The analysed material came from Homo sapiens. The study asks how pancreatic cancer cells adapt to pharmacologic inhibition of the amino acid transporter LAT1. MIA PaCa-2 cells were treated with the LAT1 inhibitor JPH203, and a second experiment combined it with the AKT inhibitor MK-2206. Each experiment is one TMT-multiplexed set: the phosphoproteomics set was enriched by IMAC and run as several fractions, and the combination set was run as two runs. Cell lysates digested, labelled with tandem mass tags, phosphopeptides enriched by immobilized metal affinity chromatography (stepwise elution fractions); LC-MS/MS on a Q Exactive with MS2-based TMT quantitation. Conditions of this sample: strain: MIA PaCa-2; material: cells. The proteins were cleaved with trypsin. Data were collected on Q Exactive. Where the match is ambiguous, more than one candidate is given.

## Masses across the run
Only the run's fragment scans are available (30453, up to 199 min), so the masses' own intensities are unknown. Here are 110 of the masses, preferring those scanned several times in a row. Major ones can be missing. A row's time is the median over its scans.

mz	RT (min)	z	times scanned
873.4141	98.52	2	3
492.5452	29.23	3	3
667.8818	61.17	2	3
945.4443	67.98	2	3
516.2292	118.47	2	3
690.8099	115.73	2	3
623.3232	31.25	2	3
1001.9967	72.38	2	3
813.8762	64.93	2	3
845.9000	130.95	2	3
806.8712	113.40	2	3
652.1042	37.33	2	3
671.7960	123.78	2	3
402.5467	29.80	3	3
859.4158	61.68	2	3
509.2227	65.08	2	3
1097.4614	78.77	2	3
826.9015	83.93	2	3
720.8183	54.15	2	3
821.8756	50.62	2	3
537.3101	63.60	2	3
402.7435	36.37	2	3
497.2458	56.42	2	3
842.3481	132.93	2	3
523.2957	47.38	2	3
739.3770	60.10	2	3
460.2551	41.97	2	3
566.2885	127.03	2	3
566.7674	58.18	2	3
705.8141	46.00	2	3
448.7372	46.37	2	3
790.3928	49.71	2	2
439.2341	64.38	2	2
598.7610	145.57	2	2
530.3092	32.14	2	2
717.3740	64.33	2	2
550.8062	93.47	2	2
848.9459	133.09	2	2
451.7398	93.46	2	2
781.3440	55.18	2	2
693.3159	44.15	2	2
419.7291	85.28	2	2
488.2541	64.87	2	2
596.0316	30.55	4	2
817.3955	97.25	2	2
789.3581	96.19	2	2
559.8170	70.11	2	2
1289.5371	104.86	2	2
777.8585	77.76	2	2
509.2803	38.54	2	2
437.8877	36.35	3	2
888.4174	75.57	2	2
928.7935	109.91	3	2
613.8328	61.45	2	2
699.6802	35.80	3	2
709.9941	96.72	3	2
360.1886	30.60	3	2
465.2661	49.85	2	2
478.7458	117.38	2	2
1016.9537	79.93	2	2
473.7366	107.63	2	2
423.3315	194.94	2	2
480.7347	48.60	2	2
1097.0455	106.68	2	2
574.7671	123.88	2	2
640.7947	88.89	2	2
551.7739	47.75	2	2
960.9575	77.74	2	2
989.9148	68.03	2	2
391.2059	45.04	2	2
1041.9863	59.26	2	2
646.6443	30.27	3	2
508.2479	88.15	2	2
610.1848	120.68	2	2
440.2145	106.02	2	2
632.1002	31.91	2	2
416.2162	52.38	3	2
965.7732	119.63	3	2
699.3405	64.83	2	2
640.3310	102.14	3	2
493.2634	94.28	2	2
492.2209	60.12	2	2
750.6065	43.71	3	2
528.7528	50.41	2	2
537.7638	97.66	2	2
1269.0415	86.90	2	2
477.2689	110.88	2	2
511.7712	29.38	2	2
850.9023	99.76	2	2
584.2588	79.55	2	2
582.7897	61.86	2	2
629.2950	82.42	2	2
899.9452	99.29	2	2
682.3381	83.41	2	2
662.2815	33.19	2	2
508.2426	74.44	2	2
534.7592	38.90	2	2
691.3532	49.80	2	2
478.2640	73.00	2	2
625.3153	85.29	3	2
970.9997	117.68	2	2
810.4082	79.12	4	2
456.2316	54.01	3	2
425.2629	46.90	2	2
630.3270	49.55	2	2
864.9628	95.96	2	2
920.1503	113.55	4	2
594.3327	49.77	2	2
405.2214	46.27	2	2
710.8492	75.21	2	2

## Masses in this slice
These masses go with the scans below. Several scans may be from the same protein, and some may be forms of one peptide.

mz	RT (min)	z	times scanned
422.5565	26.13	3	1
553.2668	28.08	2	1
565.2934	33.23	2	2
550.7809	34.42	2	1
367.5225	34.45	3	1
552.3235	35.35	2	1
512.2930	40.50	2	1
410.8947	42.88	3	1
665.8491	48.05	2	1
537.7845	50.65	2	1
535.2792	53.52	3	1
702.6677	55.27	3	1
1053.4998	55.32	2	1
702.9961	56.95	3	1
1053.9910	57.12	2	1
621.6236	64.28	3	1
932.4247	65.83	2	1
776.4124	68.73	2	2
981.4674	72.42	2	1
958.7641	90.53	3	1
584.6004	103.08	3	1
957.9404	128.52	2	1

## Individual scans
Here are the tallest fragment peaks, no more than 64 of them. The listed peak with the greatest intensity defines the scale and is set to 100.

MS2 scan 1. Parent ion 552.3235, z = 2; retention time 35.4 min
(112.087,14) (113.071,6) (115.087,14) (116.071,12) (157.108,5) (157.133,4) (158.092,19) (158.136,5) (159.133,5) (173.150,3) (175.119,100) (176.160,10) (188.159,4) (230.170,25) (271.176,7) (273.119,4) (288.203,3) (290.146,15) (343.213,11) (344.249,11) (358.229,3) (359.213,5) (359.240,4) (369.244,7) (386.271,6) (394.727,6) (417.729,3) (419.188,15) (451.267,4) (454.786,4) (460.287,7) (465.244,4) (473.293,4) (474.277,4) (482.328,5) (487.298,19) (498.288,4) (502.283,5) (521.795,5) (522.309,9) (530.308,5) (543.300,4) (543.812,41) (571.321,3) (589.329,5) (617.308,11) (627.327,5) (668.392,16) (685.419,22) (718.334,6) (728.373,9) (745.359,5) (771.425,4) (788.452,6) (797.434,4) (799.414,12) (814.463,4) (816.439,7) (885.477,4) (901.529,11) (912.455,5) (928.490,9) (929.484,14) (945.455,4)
Peptide call: [TMT6plex]-ERETAIR, high
Labelled peaks: 112.087 -> immonium R-NH3, 157.108 -> y1-H2O, 158.092 -> y1-NH3, 175.119 -> y1, 230.170 -> whole tag, 271.176 -> y2-NH3, 288.203 -> y2, 359.213 -> b1, 359.240 -> y3, 460.287 -> y4, 498.288 -> b2-NH3, 543.812 -> precursor-NH3 2+, 571.321 -> y5-H2O, 589.329 -> y5, 627.327 -> b3-NH3, 728.373 -> b4-NH3, 799.414 -> b5-NH3, 816.439 -> b5

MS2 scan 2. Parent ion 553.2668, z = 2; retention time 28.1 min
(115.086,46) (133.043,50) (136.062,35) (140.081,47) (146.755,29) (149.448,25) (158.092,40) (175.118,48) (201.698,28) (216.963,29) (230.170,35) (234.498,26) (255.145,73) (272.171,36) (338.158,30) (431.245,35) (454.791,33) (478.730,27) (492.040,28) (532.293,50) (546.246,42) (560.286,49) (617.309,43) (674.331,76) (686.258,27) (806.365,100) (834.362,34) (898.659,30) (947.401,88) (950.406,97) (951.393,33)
Peptide call: [TMT6plex]-GGSEGGC[Carbamidomethyl]PR, high
Labelled peaks: 133.043 -> immonium C(cam), 158.092 -> y1-NH3, 175.118 -> y1, 230.170 -> whole tag, 255.145 -> y2-NH3, 272.171 -> y2, 431.245 -> b3, 532.293 -> a4, 546.246 -> y5, 560.286 -> b4, 617.309 -> b5, 674.331 -> b6, 806.365 -> a7, 834.362 -> b7

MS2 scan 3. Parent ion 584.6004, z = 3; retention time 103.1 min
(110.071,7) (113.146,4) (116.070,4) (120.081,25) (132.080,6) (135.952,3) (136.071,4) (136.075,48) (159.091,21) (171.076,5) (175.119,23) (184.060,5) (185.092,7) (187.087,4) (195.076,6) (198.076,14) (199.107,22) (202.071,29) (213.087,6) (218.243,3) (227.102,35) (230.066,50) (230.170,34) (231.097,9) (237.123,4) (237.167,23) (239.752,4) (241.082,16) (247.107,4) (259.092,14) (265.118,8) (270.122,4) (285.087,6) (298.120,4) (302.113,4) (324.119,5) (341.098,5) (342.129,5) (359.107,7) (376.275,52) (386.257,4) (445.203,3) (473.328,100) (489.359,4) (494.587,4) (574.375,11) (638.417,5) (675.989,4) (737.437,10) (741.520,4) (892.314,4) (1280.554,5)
Peptide call: no confident match

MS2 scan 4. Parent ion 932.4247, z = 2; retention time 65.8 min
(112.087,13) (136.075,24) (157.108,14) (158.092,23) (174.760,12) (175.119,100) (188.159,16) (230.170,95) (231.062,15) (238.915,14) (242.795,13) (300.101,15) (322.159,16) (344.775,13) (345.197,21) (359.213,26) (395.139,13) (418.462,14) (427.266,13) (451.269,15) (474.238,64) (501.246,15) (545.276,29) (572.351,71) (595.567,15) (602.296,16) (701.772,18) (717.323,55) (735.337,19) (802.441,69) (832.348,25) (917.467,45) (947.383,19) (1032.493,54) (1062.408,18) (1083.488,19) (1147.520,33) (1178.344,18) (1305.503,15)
Peptide call: [TMT6plex]-EDAGDN[Deamidated]DDTEGAIGVR, high
Labelled peaks: 112.087 -> immonium R-NH3, 157.108 -> y1-H2O, 158.092 -> y1-NH3, 175.119 -> y1, 230.170 -> whole tag, 231.062 -> int DN[Deamidated], 359.213 -> b1, 427.266 -> y4-NH3, 474.238 -> b2, 545.276 -> b3, 572.351 -> y6, 602.296 -> b4, 717.323 -> b5, 802.441 -> y8, 832.348 -> b6, 917.467 -> y9, 947.383 -> b7, 1032.493 -> y10, 1062.408 -> b8, 1147.520 -> y11

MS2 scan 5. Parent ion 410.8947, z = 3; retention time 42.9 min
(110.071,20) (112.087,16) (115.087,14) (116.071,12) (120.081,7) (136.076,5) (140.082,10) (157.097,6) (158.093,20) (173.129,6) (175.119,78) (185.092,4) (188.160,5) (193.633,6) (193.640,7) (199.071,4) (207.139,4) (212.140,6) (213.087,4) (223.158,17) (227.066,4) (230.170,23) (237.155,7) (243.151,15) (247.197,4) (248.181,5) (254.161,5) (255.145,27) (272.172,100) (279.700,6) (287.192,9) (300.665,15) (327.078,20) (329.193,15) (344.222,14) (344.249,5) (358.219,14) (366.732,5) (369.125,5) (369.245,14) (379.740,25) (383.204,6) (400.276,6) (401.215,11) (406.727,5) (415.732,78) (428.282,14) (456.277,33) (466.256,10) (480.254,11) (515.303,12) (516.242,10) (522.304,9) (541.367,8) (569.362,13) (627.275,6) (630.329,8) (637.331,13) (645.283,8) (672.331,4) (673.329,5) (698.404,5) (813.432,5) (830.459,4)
Peptide call: [TMT6plex]-RSLEDEPR, high
Labelled peaks: 112.087 -> immonium R-NH3, 158.093 -> y1-NH3, 175.119 -> y1, 193.640 -> b1 2+, 230.170 -> whole tag, 237.155 -> b2 2+, 254.161 -> y2-H2O, 255.145 -> y2-NH3, 272.172 -> y2, 358.219 -> b4 2+, 383.204 -> y3-H2O, 401.215 -> y3, 406.727 -> b5-H2O 2+, 415.732 -> b5 2+, 456.277 -> b2-NH3, 480.254 -> b6 2+, 516.242 -> y4, 569.362 -> b3-NH3, 627.275 -> y5-H2O, 645.283 -> y5, 698.404 -> b4-NH3, 813.432 -> b5-NH3, 830.459 -> b5

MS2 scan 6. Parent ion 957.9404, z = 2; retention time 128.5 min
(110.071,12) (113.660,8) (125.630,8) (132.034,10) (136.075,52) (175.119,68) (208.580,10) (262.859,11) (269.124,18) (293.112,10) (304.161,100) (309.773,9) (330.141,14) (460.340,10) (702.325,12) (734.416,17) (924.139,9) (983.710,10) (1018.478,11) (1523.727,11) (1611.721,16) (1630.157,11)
Peptide call: no peptide assigned

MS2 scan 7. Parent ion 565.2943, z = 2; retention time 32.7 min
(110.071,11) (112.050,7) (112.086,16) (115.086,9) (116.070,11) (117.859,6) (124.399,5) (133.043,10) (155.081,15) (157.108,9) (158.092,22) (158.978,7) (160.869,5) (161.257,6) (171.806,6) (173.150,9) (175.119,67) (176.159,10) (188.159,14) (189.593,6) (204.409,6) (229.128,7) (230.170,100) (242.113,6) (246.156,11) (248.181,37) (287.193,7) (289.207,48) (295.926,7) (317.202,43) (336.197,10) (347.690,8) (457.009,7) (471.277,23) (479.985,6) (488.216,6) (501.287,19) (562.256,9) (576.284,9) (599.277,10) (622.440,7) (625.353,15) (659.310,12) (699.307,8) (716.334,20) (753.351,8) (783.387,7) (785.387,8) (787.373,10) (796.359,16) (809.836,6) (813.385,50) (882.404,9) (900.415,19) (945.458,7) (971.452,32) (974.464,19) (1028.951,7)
Peptide call: [TMT6plex]-SPGPGSGGER, fairly high
Labelled peaks: 112.086 -> immonium R-NH3, 157.108 -> y1-H2O, 158.092 -> y1-NH3, 175.119 -> y1, 230.170 -> whole tag, 242.113 -> int PGS, 289.207 -> a1, 317.202 -> b1, 471.277 -> b3, 562.256 -> y6, 625.353 -> b5, 659.310 -> y7, 699.307 -> y8-NH3, 716.334 -> y8, 796.359 -> y9-NH3, 813.385 -> y9

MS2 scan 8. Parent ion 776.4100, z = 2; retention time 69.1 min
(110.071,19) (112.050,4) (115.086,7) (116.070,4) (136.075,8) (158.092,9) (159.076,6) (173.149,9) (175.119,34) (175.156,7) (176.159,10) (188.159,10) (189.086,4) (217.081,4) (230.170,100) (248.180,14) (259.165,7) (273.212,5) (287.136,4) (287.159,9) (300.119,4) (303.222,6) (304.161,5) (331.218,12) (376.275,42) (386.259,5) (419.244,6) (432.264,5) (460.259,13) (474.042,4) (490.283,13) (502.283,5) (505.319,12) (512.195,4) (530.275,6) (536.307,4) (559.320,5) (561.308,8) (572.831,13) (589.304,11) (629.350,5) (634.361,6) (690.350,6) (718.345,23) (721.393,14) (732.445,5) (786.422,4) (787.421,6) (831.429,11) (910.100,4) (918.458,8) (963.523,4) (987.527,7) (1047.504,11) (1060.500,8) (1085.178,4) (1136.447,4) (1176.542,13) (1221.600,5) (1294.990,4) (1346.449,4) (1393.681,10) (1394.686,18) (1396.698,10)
Peptide call: [TMT6plex]-TEEELSEEK[TMT6plex], high
Labelled peaks: 230.170 -> whole tag, 303.222 -> a1, 331.218 -> b1, 376.275 -> y1, 432.264 -> a2, 460.259 -> b2, 505.319 -> y2, 561.308 -> a3, 589.304 -> b3, 634.361 -> y3, 690.350 -> a4, 718.345 -> b4, 721.393 -> y4, 831.429 -> b5, 918.458 -> b6, 963.523 -> y6, 1047.504 -> b7, 1176.542 -> b8, 1221.600 -> y8

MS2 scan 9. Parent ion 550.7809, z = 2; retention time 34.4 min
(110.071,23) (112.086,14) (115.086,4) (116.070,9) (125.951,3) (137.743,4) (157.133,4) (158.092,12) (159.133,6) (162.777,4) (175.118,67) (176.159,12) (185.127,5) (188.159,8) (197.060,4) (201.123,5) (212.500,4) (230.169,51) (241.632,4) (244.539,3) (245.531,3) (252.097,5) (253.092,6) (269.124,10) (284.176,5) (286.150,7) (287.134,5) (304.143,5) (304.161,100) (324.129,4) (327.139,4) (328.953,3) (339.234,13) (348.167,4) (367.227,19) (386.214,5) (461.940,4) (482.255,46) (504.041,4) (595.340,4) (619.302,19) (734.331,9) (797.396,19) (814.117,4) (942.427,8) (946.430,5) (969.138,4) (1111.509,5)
Peptide call: [TMT6plex]-HDISDER, high
Labelled peaks: 110.071 -> immonium H, 112.086 -> immonium R-NH3, 158.092 -> y1-NH3, 175.118 -> y1, 201.123 -> int IS, 230.169 -> whole tag, 286.150 -> y2-H2O, 287.134 -> y2-NH3, 304.161 -> y2, 339.234 -> a1, 367.227 -> b1, 482.255 -> b2, 595.340 -> b3, 619.302 -> y5, 734.331 -> y6, 797.396 -> b5

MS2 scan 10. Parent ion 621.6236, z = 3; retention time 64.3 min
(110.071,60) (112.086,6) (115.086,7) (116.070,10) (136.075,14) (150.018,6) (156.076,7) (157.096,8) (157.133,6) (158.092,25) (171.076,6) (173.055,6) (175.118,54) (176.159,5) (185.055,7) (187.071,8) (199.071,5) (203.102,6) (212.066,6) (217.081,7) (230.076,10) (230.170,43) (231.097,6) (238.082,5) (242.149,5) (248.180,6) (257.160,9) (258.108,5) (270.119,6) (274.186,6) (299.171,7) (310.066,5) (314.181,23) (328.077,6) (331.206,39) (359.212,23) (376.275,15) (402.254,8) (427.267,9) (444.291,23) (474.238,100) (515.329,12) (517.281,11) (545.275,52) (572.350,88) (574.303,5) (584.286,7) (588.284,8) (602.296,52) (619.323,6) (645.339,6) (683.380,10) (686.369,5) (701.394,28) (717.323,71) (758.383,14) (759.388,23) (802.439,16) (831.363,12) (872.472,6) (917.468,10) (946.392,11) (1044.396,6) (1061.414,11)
Relative to scan 4, the neutral mass is about 0.99 Da lighter. Recurring here: that scan's b2, b3, b4, b5, y1, y6, y8 and y9. Moved by the same mass: scan 4's b6 to 831.363, b7 to 946.392, b8 to 1061.414.
Peptide call: [TMT6plex]-EDAGDNDDTEGAIGVR, high
Labelled peaks: 112.086 -> immonium R-NH3, 157.096 -> int GV, 158.092 -> y1-NH3, 173.055 -> int GD, 175.118 -> y1, 187.071 -> int DA, 199.071 -> int DT-H2O, 203.102 -> int TE-CO, 217.081 -> int DT, 230.076 -> int DN, 230.170 -> whole tag, 231.097 -> int TE, 242.149 -> int GAI, 257.160 -> y2-NH3, 258.108 -> int EGA, 274.186 -> y2, 299.171 -> int GAIG, 314.181 -> y3-NH3, 331.206 -> y3, 359.212 -> b1, 427.267 -> y4-NH3, 444.291 -> y4, 474.238 -> b2, 515.329 -> y5, 517.281 -> a3, 545.275 -> b3, 572.350 -> y6, 574.303 -> a4, 584.286 -> b4-H2O, 602.296 -> b4, 683.380 -> y7-H2O, 701.394 -> y7, 717.323 -> b5, 802.439 -> y8, 831.363 -> b6, 917.468 -> y9, 946.392 -> b7, 1044.396 -> b8-NH3, 1061.414 -> b8

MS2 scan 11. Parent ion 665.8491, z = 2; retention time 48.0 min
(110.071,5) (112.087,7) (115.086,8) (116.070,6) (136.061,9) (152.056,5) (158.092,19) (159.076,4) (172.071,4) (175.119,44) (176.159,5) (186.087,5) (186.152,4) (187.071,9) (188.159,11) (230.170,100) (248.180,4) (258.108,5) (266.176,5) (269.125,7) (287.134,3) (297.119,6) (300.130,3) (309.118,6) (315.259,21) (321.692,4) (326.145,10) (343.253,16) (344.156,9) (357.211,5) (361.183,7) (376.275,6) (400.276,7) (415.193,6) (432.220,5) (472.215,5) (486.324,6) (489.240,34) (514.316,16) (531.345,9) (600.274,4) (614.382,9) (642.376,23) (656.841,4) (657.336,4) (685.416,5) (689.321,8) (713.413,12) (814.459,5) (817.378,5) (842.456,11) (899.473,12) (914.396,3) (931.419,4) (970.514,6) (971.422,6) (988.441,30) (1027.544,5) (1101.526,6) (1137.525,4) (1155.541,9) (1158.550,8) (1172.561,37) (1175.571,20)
Peptide call: [TMT6plex]-IGNQAEGAGER, high
Labelled peaks: 112.087 -> immonium R-NH3, 158.092 -> y1-NH3, 159.076 -> int EG-CO, 172.071 -> int GN, 175.119 -> y1, 186.087 -> int GAG, 187.071 -> int EG, 230.170 -> whole tag, 258.108 -> int AEG, 287.134 -> y2-NH3, 300.130 -> int GNQ, 315.259 -> a1, 343.253 -> b1, 344.156 -> y3-NH3, 361.183 -> y3, 400.276 -> b2, 415.193 -> y4-NH3, 432.220 -> y4, 472.215 -> y5-NH3, 486.324 -> a3, 489.240 -> y5, 514.316 -> b3, 600.274 -> y6-H2O, 614.382 -> a4, 642.376 -> b4, 656.841 -> precursor-H2O 2+, 657.336 -> precursor-NH3 2+, 685.416 -> a5, 689.321 -> y7, 713.413 -> b5, 814.459 -> a6, 817.378 -> y8, 842.456 -> b6, 899.473 -> b7, 914.396 -> y9-NH3, 931.419 -> y9, 970.514 -> b8, 971.422 -> y10-NH3, 988.441 -> y10, 1027.544 -> b9

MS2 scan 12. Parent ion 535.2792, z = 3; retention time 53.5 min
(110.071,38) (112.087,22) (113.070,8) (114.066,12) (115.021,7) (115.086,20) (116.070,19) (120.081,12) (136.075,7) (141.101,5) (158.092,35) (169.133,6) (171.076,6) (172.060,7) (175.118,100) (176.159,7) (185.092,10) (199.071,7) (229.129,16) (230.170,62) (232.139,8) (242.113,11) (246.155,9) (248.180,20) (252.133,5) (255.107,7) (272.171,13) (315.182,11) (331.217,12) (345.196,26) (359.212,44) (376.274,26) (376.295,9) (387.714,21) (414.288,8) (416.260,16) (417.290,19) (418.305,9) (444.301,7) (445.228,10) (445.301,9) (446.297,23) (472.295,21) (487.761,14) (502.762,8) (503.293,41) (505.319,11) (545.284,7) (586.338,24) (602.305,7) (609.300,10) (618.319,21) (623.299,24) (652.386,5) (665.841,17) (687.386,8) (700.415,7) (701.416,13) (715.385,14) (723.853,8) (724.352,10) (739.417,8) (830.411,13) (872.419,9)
Peptide call: [TMT6plex]-ELNEDRDSGIAR, high
Labelled peaks: 112.087 -> immonium R-NH3, 158.092 -> y1-NH3, 175.118 -> y1, 229.129 -> y2-NH3, 230.170 -> whole tag, 246.155 -> y2, 331.217 -> a1, 359.212 -> b1, 387.714 -> y7 2+, 416.260 -> y4, 444.301 -> a2, 445.228 -> y8 2+, 472.295 -> b2, 503.293 -> y5, 586.338 -> b3, 618.319 -> y6, 623.299 -> b9 2+, 687.386 -> a4, 715.385 -> b4, 830.411 -> b5, 872.419 -> y8-NH3

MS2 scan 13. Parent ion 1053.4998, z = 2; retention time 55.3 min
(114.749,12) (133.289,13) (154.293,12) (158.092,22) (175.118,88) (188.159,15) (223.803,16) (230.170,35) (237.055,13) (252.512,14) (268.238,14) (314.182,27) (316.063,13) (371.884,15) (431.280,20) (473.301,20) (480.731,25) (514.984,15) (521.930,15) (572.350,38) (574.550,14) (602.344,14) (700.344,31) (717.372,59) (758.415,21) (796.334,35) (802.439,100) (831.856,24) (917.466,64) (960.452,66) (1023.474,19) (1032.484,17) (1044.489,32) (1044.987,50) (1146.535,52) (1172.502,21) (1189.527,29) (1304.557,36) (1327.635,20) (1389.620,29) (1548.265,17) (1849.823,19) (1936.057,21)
Relative to scan 10, the neutral mass is about 243.14 Da heavier. The peaks in common include scan 10's y1, y6, y8 and y9. Moved by the same mass: scan 10's b1 to 602.344 (b3 here), b2 to 717.372 (b4 here), b5 to 960.452 (b7 here), b7 to 1189.527 (b9 here), b8 to 1304.557 (b10 here).
Peptide call: [TMT6plex]-SREDAGDNDDTEGAIGVR, high
Labelled peaks: 158.092 -> y1-NH3, 175.118 -> y1, 230.170 -> whole tag, 314.182 -> y3-NH3, 473.301 -> b2, 572.350 -> y6, 602.344 -> b3, 700.344 -> b4-NH3, 717.372 -> b4, 796.334 -> b13 2+, 802.439 -> y8, 831.856 -> b14 2+, 917.466 -> y9, 960.452 -> b7, 1032.484 -> y10, 1044.489 -> precursor-H2O 2+, 1044.987 -> precursor-NH3 2+, 1146.535 -> y11, 1172.502 -> b9-NH3, 1189.527 -> b9, 1304.557 -> b10, 1389.620 -> y14

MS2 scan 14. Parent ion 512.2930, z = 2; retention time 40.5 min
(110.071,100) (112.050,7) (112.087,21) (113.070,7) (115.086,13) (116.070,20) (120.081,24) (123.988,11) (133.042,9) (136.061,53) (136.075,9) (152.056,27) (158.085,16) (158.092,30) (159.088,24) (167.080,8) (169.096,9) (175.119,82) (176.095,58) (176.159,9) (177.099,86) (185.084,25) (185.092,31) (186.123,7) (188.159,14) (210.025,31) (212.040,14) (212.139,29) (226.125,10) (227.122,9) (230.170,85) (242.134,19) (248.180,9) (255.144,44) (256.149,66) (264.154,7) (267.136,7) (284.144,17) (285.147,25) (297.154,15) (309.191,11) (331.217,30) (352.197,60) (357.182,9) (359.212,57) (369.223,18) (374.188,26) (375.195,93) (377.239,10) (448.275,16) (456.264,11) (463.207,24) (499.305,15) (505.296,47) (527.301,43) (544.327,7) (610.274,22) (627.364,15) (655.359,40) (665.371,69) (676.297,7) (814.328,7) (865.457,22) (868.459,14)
Peptide call: [TMT6plex]-EPAQPPR, fairly high
Labelled peaks: 112.087 -> immonium R-NH3, 158.092 -> y1-NH3, 175.119 -> y1, 230.170 -> whole tag, 255.144 -> y2-NH3, 297.154 -> int PAQ, 331.217 -> a1, 352.197 -> y3-NH3, 359.212 -> b1, 369.223 -> y3, 456.264 -> b2, 499.305 -> a3, 527.301 -> b3, 627.364 -> a4, 655.359 -> b4, 665.371 -> y6

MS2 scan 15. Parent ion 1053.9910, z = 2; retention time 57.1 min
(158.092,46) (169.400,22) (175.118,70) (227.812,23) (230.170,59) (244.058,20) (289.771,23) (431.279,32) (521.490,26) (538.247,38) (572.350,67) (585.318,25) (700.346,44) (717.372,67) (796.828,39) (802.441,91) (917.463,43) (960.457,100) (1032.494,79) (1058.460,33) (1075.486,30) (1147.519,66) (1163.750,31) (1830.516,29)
Relative to scan 13, the neutral mass is about 0.98 Da heavier. Shared peaks include scan 13's b4, b7, y1, y6, y8, y9 and y10. Moved by the same mass, divided by the ion's charge: that scan's b13 2+ to 796.828, y11 to 1147.519.
Peptide call: [TMT6plex]-SREDAGDN[Deamidated]DDTEGAIGVR, fairly high
Labelled peaks: 158.092 -> y1-NH3, 175.118 -> y1, 230.170 -> whole tag, 572.350 -> y6, 585.318 -> b3-NH3, 700.346 -> b4-NH3, 717.372 -> b4, 796.828 -> b13 2+, 802.441 -> y8, 917.463 -> y9, 960.457 -> b7, 1032.494 -> y10, 1058.460 -> b8-NH3, 1075.486 -> b8, 1147.519 -> y11

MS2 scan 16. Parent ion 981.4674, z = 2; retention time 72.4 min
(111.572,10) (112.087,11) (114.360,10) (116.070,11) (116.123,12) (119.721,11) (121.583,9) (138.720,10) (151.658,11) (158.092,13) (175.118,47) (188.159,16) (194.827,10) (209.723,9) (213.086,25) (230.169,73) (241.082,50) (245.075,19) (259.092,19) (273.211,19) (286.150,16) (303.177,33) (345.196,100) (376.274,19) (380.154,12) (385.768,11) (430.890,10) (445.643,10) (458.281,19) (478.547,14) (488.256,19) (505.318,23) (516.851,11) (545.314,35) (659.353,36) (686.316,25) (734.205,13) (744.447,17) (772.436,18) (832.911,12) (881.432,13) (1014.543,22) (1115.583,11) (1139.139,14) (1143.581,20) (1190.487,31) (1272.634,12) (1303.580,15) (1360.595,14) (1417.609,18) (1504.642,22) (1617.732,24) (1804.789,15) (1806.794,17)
Peptide call: [TMT6plex]-DLSGGLGGQEEEEEQR, high
Labelled peaks: 112.087 -> immonium R-NH3, 158.092 -> y1-NH3, 175.118 -> y1, 230.169 -> whole tag, 241.082 -> int EE-H2O, 259.092 -> int EE, 286.150 -> y2-NH3, 303.177 -> y2, 345.196 -> b1, 458.281 -> b2, 545.314 -> b3, 659.353 -> b5, 744.447 -> a6, 772.436 -> b6, 1014.543 -> b9, 1115.583 -> a10, 1143.581 -> b10, 1190.487 -> y10, 1272.634 -> b11, 1303.580 -> y11, 1360.595 -> y12, 1417.609 -> y13, 1504.642 -> y14, 1617.732 -> y15

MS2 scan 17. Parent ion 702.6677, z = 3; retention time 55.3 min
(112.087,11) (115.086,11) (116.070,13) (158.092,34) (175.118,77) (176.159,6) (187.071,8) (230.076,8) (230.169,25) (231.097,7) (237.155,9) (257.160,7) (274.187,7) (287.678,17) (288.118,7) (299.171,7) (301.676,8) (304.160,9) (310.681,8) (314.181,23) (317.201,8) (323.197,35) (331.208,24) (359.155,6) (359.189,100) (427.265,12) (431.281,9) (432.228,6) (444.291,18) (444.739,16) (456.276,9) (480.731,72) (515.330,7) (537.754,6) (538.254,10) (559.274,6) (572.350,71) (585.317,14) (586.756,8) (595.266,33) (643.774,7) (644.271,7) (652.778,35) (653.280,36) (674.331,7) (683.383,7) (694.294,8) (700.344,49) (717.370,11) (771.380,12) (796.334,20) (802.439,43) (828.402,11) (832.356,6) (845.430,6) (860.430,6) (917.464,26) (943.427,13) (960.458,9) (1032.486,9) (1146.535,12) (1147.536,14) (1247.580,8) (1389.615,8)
Same neutral mass as scan 13, in a different charge state and at about the same time. Recurring here: that scan's b13 2+, y1, y6, y8, y9, y10, y11 and y14.
Peptide call: [TMT6plex]-SREDAGDNDDTEGAIGVR, high
Labelled peaks: 112.087 -> immonium R-NH3, 158.092 -> y1-NH3, 175.118 -> y1, 187.071 -> int DA, 230.076 -> int DN, 230.169 -> whole tag, 231.097 -> int TE, 237.155 -> b2 2+, 257.160 -> y2-NH3, 274.187 -> y2, 288.118 -> int TEG, 299.171 -> int GAIG, 301.676 -> b3 2+, 314.181 -> y3-NH3, 317.201 -> b1, 331.208 -> y3, 359.155 -> int TEGA, 359.189 -> b4 2+, 427.265 -> y4-NH3, 444.291 -> y4, 456.276 -> b2-NH3, 480.731 -> b7 2+, 515.330 -> y5, 537.754 -> b8 2+, 572.350 -> y6, 585.317 -> b3-NH3, 586.756 -> b9-NH3 2+, 595.266 -> b9 2+, 643.774 -> b10-H2O 2+, 644.271 -> b10-NH3 2+, 652.778 -> b10 2+, 653.280 -> b10 2+ isotope, 683.383 -> y7-H2O, 694.294 -> b11-H2O 2+, 700.344 -> b4-NH3, 717.370 -> b4, 771.380 -> b5-NH3, 796.334 -> b13 2+, 802.439 -> y8, 828.402 -> b6-NH3, 845.430 -> b6, 917.464 -> y9, 943.427 -> b7-NH3, 960.458 -> b7, 1032.486 -> y10, 1146.535 -> y11, 1147.536 -> y11 isotope, 1389.615 -> y14

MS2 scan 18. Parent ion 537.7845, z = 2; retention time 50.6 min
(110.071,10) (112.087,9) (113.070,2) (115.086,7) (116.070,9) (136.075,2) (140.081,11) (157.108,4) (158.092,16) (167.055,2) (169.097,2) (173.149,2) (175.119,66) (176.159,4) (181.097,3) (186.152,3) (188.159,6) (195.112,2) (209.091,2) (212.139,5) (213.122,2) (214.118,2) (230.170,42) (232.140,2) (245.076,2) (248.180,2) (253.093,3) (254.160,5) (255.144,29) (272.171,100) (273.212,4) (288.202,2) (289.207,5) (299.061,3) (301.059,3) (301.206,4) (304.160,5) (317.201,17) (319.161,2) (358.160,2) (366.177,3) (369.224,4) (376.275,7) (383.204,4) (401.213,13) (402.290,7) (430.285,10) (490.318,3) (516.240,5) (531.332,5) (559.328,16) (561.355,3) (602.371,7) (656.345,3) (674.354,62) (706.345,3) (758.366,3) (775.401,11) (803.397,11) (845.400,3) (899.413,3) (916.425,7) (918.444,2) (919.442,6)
Compared with scan 5, the neutral mass is about 156.11 Da lighter. The peaks in common include scan 5's y1, y2, y3 and y4. Shifted by that mass: that scan's b5 to 674.354 (b4 here).
Peptide call: [TMT6plex]-SLEDEPR, high
Labelled peaks: 112.087 -> immonium R-NH3, 157.108 -> y1-H2O, 158.092 -> y1-NH3, 175.119 -> y1, 230.170 -> whole tag, 245.076 -> int ED, 254.160 -> y2-H2O, 255.144 -> y2-NH3, 272.171 -> y2, 289.207 -> a1, 317.201 -> b1, 358.160 -> int LED, 383.204 -> y3-H2O, 401.213 -> y3, 402.290 -> a2, 430.285 -> b2, 516.240 -> y4, 531.332 -> a3, 559.328 -> b3, 656.345 -> b4-H2O, 674.354 -> b4, 758.366 -> y6, 775.401 -> a5, 803.397 -> b5

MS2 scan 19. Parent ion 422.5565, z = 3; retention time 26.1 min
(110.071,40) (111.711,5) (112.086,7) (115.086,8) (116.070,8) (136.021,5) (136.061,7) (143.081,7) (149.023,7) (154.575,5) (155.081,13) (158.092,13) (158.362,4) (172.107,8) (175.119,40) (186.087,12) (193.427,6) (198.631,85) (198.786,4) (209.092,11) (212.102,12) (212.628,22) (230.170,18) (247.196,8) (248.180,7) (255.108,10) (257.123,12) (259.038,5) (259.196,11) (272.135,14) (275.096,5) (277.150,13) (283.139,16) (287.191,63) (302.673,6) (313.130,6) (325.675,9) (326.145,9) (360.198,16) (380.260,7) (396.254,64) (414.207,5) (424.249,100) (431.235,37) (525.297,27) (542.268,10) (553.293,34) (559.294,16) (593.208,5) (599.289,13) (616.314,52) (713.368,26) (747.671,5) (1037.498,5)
Peptide call: [TMT6plex]-GHEPGQAANR, high
Labelled peaks: 110.071 -> immonium H, 112.086 -> immonium R-NH3, 115.086 -> int AA-CO, 143.081 -> int AA, 155.081 -> int PG, 158.092 -> y1-NH3, 175.119 -> y1, 186.087 -> int GQ, 212.628 -> b2 2+, 230.170 -> whole tag, 257.123 -> int GQA, 259.196 -> a1, 272.135 -> y2-NH3, 277.150 -> b3 2+, 283.139 -> int PGQ, 287.191 -> b1, 325.675 -> b4 2+, 360.198 -> y3, 396.254 -> a2, 414.207 -> y4-NH3, 424.249 -> b2, 431.235 -> y4, 525.297 -> a3, 542.268 -> y5-NH3, 553.293 -> b3, 559.294 -> y5, 599.289 -> y6-NH3, 616.314 -> y6, 713.368 -> y7

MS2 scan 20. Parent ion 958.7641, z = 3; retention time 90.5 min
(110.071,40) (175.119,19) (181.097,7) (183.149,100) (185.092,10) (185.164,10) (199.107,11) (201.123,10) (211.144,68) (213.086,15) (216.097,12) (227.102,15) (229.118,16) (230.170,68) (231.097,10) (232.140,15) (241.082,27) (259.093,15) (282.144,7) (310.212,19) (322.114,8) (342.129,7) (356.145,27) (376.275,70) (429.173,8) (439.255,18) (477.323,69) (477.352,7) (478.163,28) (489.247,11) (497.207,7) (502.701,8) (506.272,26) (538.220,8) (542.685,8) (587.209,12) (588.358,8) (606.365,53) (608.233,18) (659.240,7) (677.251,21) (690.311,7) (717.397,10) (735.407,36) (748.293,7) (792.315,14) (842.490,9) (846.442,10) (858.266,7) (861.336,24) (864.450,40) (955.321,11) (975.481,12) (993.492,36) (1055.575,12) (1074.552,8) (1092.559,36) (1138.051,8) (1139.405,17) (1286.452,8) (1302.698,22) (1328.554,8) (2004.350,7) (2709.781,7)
Peptide call: [Acetyl]-AAPEEHDS[Phospho]PTEASQPIVEEEETK[TMT6plex], high
Labelled peaks: 110.071 -> immonium H, 181.097 -> int PT-H2O, 183.149 -> int PI-CO, 185.092 -> b2, 199.107 -> int PT, 201.123 -> int VE-CO, 211.144 -> int PI, 213.086 -> int TE-H2O, 216.097 -> int SQ, 227.102 -> int PE, 229.118 -> int VE, 230.170 -> whole tag, 231.097 -> int TE, 241.082 -> int EE-H2O, 259.093 -> int EE, 282.144 -> b3, 310.212 -> int PIV, 356.145 -> int PEE, 376.275 -> y1, 439.255 -> int PIVE, 477.323 -> y2, 588.358 -> y3-H2O, 606.365 -> y3, 608.233 -> int PEEHD, 717.397 -> y4-H2O, 735.407 -> y4, 792.315 -> b7, 846.442 -> y5-H2O, 861.336 -> b8-H3PO4, 864.450 -> y5, 975.481 -> y6-H2O, 993.492 -> y6, 1074.552 -> y7-H2O, 1092.559 -> y7, 1139.405 -> b10-H2O, 1286.452 -> b11, 1302.698 -> y9

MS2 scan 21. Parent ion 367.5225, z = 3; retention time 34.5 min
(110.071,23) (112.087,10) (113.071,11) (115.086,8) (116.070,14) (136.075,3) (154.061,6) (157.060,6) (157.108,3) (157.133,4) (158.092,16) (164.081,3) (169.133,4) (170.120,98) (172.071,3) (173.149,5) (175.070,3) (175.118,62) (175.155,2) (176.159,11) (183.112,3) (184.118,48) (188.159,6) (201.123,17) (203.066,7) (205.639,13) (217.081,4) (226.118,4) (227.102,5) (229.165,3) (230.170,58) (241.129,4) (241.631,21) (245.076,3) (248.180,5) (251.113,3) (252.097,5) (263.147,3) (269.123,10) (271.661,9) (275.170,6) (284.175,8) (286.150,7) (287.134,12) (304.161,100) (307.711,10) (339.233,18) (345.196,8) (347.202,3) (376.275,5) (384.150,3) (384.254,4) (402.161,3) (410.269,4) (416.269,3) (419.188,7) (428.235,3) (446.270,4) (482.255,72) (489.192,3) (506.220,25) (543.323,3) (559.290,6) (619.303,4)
The same neutral mass as scan 9, in a different charge state and at about the same time. Shared peaks include scan 9's b2, y1, y2 and y5.
Peptide call: [TMT6plex]-HDISDER, high
Labelled peaks: 110.071 -> immonium H, 112.087 -> immonium R-NH3, 157.108 -> y1-H2O, 158.092 -> y1-NH3, 175.070 -> int SD-CO, 175.118 -> y1, 183.112 -> int IS-H2O, 184.118 -> b1 2+, 201.123 -> int IS, 203.066 -> int SD, 217.081 -> int DE-CO, 230.170 -> whole tag, 241.631 -> b2 2+, 245.076 -> int DE, 286.150 -> y2-H2O, 287.134 -> y2-NH3, 304.161 -> y2, 339.233 -> a1, 402.161 -> y3-NH3, 419.188 -> y3, 482.255 -> b2, 489.192 -> y4-NH3, 506.220 -> y4, 619.303 -> y5

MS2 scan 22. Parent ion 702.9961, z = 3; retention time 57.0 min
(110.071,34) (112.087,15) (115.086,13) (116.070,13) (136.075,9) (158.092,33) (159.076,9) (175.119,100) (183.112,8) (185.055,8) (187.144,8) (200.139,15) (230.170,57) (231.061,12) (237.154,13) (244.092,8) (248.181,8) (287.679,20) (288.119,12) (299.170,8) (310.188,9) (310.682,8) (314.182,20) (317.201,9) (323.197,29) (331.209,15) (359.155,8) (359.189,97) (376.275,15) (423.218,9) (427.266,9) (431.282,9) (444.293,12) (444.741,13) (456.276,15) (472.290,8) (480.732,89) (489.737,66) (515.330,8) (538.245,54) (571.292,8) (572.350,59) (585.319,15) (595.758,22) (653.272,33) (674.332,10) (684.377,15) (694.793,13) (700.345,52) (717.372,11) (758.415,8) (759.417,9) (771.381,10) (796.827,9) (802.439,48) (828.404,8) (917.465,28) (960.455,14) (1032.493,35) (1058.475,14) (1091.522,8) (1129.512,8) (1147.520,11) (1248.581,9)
Same neutral mass as scan 15, in a different charge state and at about the same time. The peaks in common include that scan's b7, b13 2+, y1, y6, y8, y9, y10 and y11.
Peptide call: [TMT6plex]-SREDAGDN[Deamidated]DDTEGAIGVR, high
Labelled peaks: 112.087 -> immonium R-NH3, 158.092 -> y1-NH3, 175.119 -> y1, 230.170 -> whole tag, 231.061 -> int DN[Deamidated], 237.154 -> b2 2+, 244.092 -> int DAG, 288.119 -> int TEG, 299.170 -> int GAIG, 314.182 -> y3-NH3, 317.201 -> b1, 331.209 -> y3, 359.155 -> int TEGA, 359.189 -> b4 2+, 423.218 -> b6 2+, 427.266 -> y4-NH3, 444.293 -> y4, 456.276 -> b2-NH3, 480.732 -> b7 2+, 515.330 -> y5, 538.245 -> b8 2+, 572.350 -> y6, 585.319 -> b3-NH3, 595.758 -> b9 2+, 653.272 -> b10 2+, 694.793 -> b11-H2O 2+, 700.345 -> b4-NH3, 717.372 -> b4, 771.381 -> b5-NH3, 796.827 -> b13 2+, 802.439 -> y8, 828.404 -> b6-NH3, 917.465 -> y9, 960.455 -> b7, 1032.493 -> y10, 1129.512 -> y11-H2O, 1147.520 -> y11

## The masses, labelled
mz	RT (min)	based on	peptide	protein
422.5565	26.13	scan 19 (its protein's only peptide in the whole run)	[TMT6plex]-GHEPGQAANR	XPO4 (rests on one peptide)
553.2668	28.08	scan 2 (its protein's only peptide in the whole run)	[TMT6plex]-GGSEGGC[Carbamidomethyl]PR	SDF2L1 (rests on one peptide)
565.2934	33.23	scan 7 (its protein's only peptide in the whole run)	[TMT6plex]-SPGPGSGGER	WDR73 (rests on one peptide)
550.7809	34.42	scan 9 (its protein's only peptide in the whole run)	[TMT6plex]-HDISDER	RBM5 (rests on one peptide)
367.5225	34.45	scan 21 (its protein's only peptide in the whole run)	[TMT6plex]-HDISDER	RBM5 (rests on one peptide)
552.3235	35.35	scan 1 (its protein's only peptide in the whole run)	[TMT6plex]-ERETAIR	STX12 (rests on one peptide)
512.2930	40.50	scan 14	[TMT6plex]-EPAQPPR	MICAL3
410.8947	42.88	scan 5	[TMT6plex]-RSLEDEPR	ADGRG6
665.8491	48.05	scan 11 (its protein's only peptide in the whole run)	[TMT6plex]-IGNQAEGAGER	PCBP4 (rests on one peptide)
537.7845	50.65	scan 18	[TMT6plex]-SLEDEPR	ADGRG6
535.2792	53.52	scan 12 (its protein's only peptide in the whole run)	[TMT6plex]-ELNEDRDSGIAR	FNIP1 (rests on one peptide)
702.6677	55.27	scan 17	[TMT6plex]-SREDAGDNDDTEGAIGVR	DDX47
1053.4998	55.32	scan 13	[TMT6plex]-SREDAGDNDDTEGAIGVR	DDX47
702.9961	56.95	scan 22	[TMT6plex]-SREDAGDN[Deamidated]DDTEGAIGVR	DDX47
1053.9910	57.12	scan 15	[TMT6plex]-SREDAGDN[Deamidated]DDTEGAIGVR	DDX47
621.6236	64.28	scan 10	[TMT6plex]-EDAGDNDDTEGAIGVR	DDX47
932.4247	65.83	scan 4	[TMT6plex]-EDAGDN[Deamidated]DDTEGAIGVR	DDX47
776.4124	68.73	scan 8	[TMT6plex]-TEEELSEEK[TMT6plex]	MICAL3
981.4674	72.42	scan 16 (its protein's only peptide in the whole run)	[TMT6plex]-DLSGGLGGQEEEEEQR	INO80B (rests on one peptide)
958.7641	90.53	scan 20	[Acetyl]-AAPEEHDS[Phospho]PTEASQPIVEEEETK[TMT6plex]	DDX47
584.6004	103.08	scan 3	no label	-
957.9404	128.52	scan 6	no label	-

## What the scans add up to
- Scans 4, 10, 13, 15, 17, 20 and 22: 3 peptides of Probable ATP-dependent RNA helicase DDX47 (DDX47, Q9H0S4). These scans cover residues 2-24 and 424-441 of its 455 residues.
- Scans 5 and 18: 2 peptides of Adhesion G-protein coupled receptor G6 (ADGRG6, Q86SQ4). These scans cover residues 468-475 of its 1221 residues.
- Scans 8 and 14: 2 peptides of [F-actin]-monooxygenase MICAL3 (MICAL3, Q7RTP6). These scans cover residues 1500-1506 and 1946-1954 of its 2002 residues.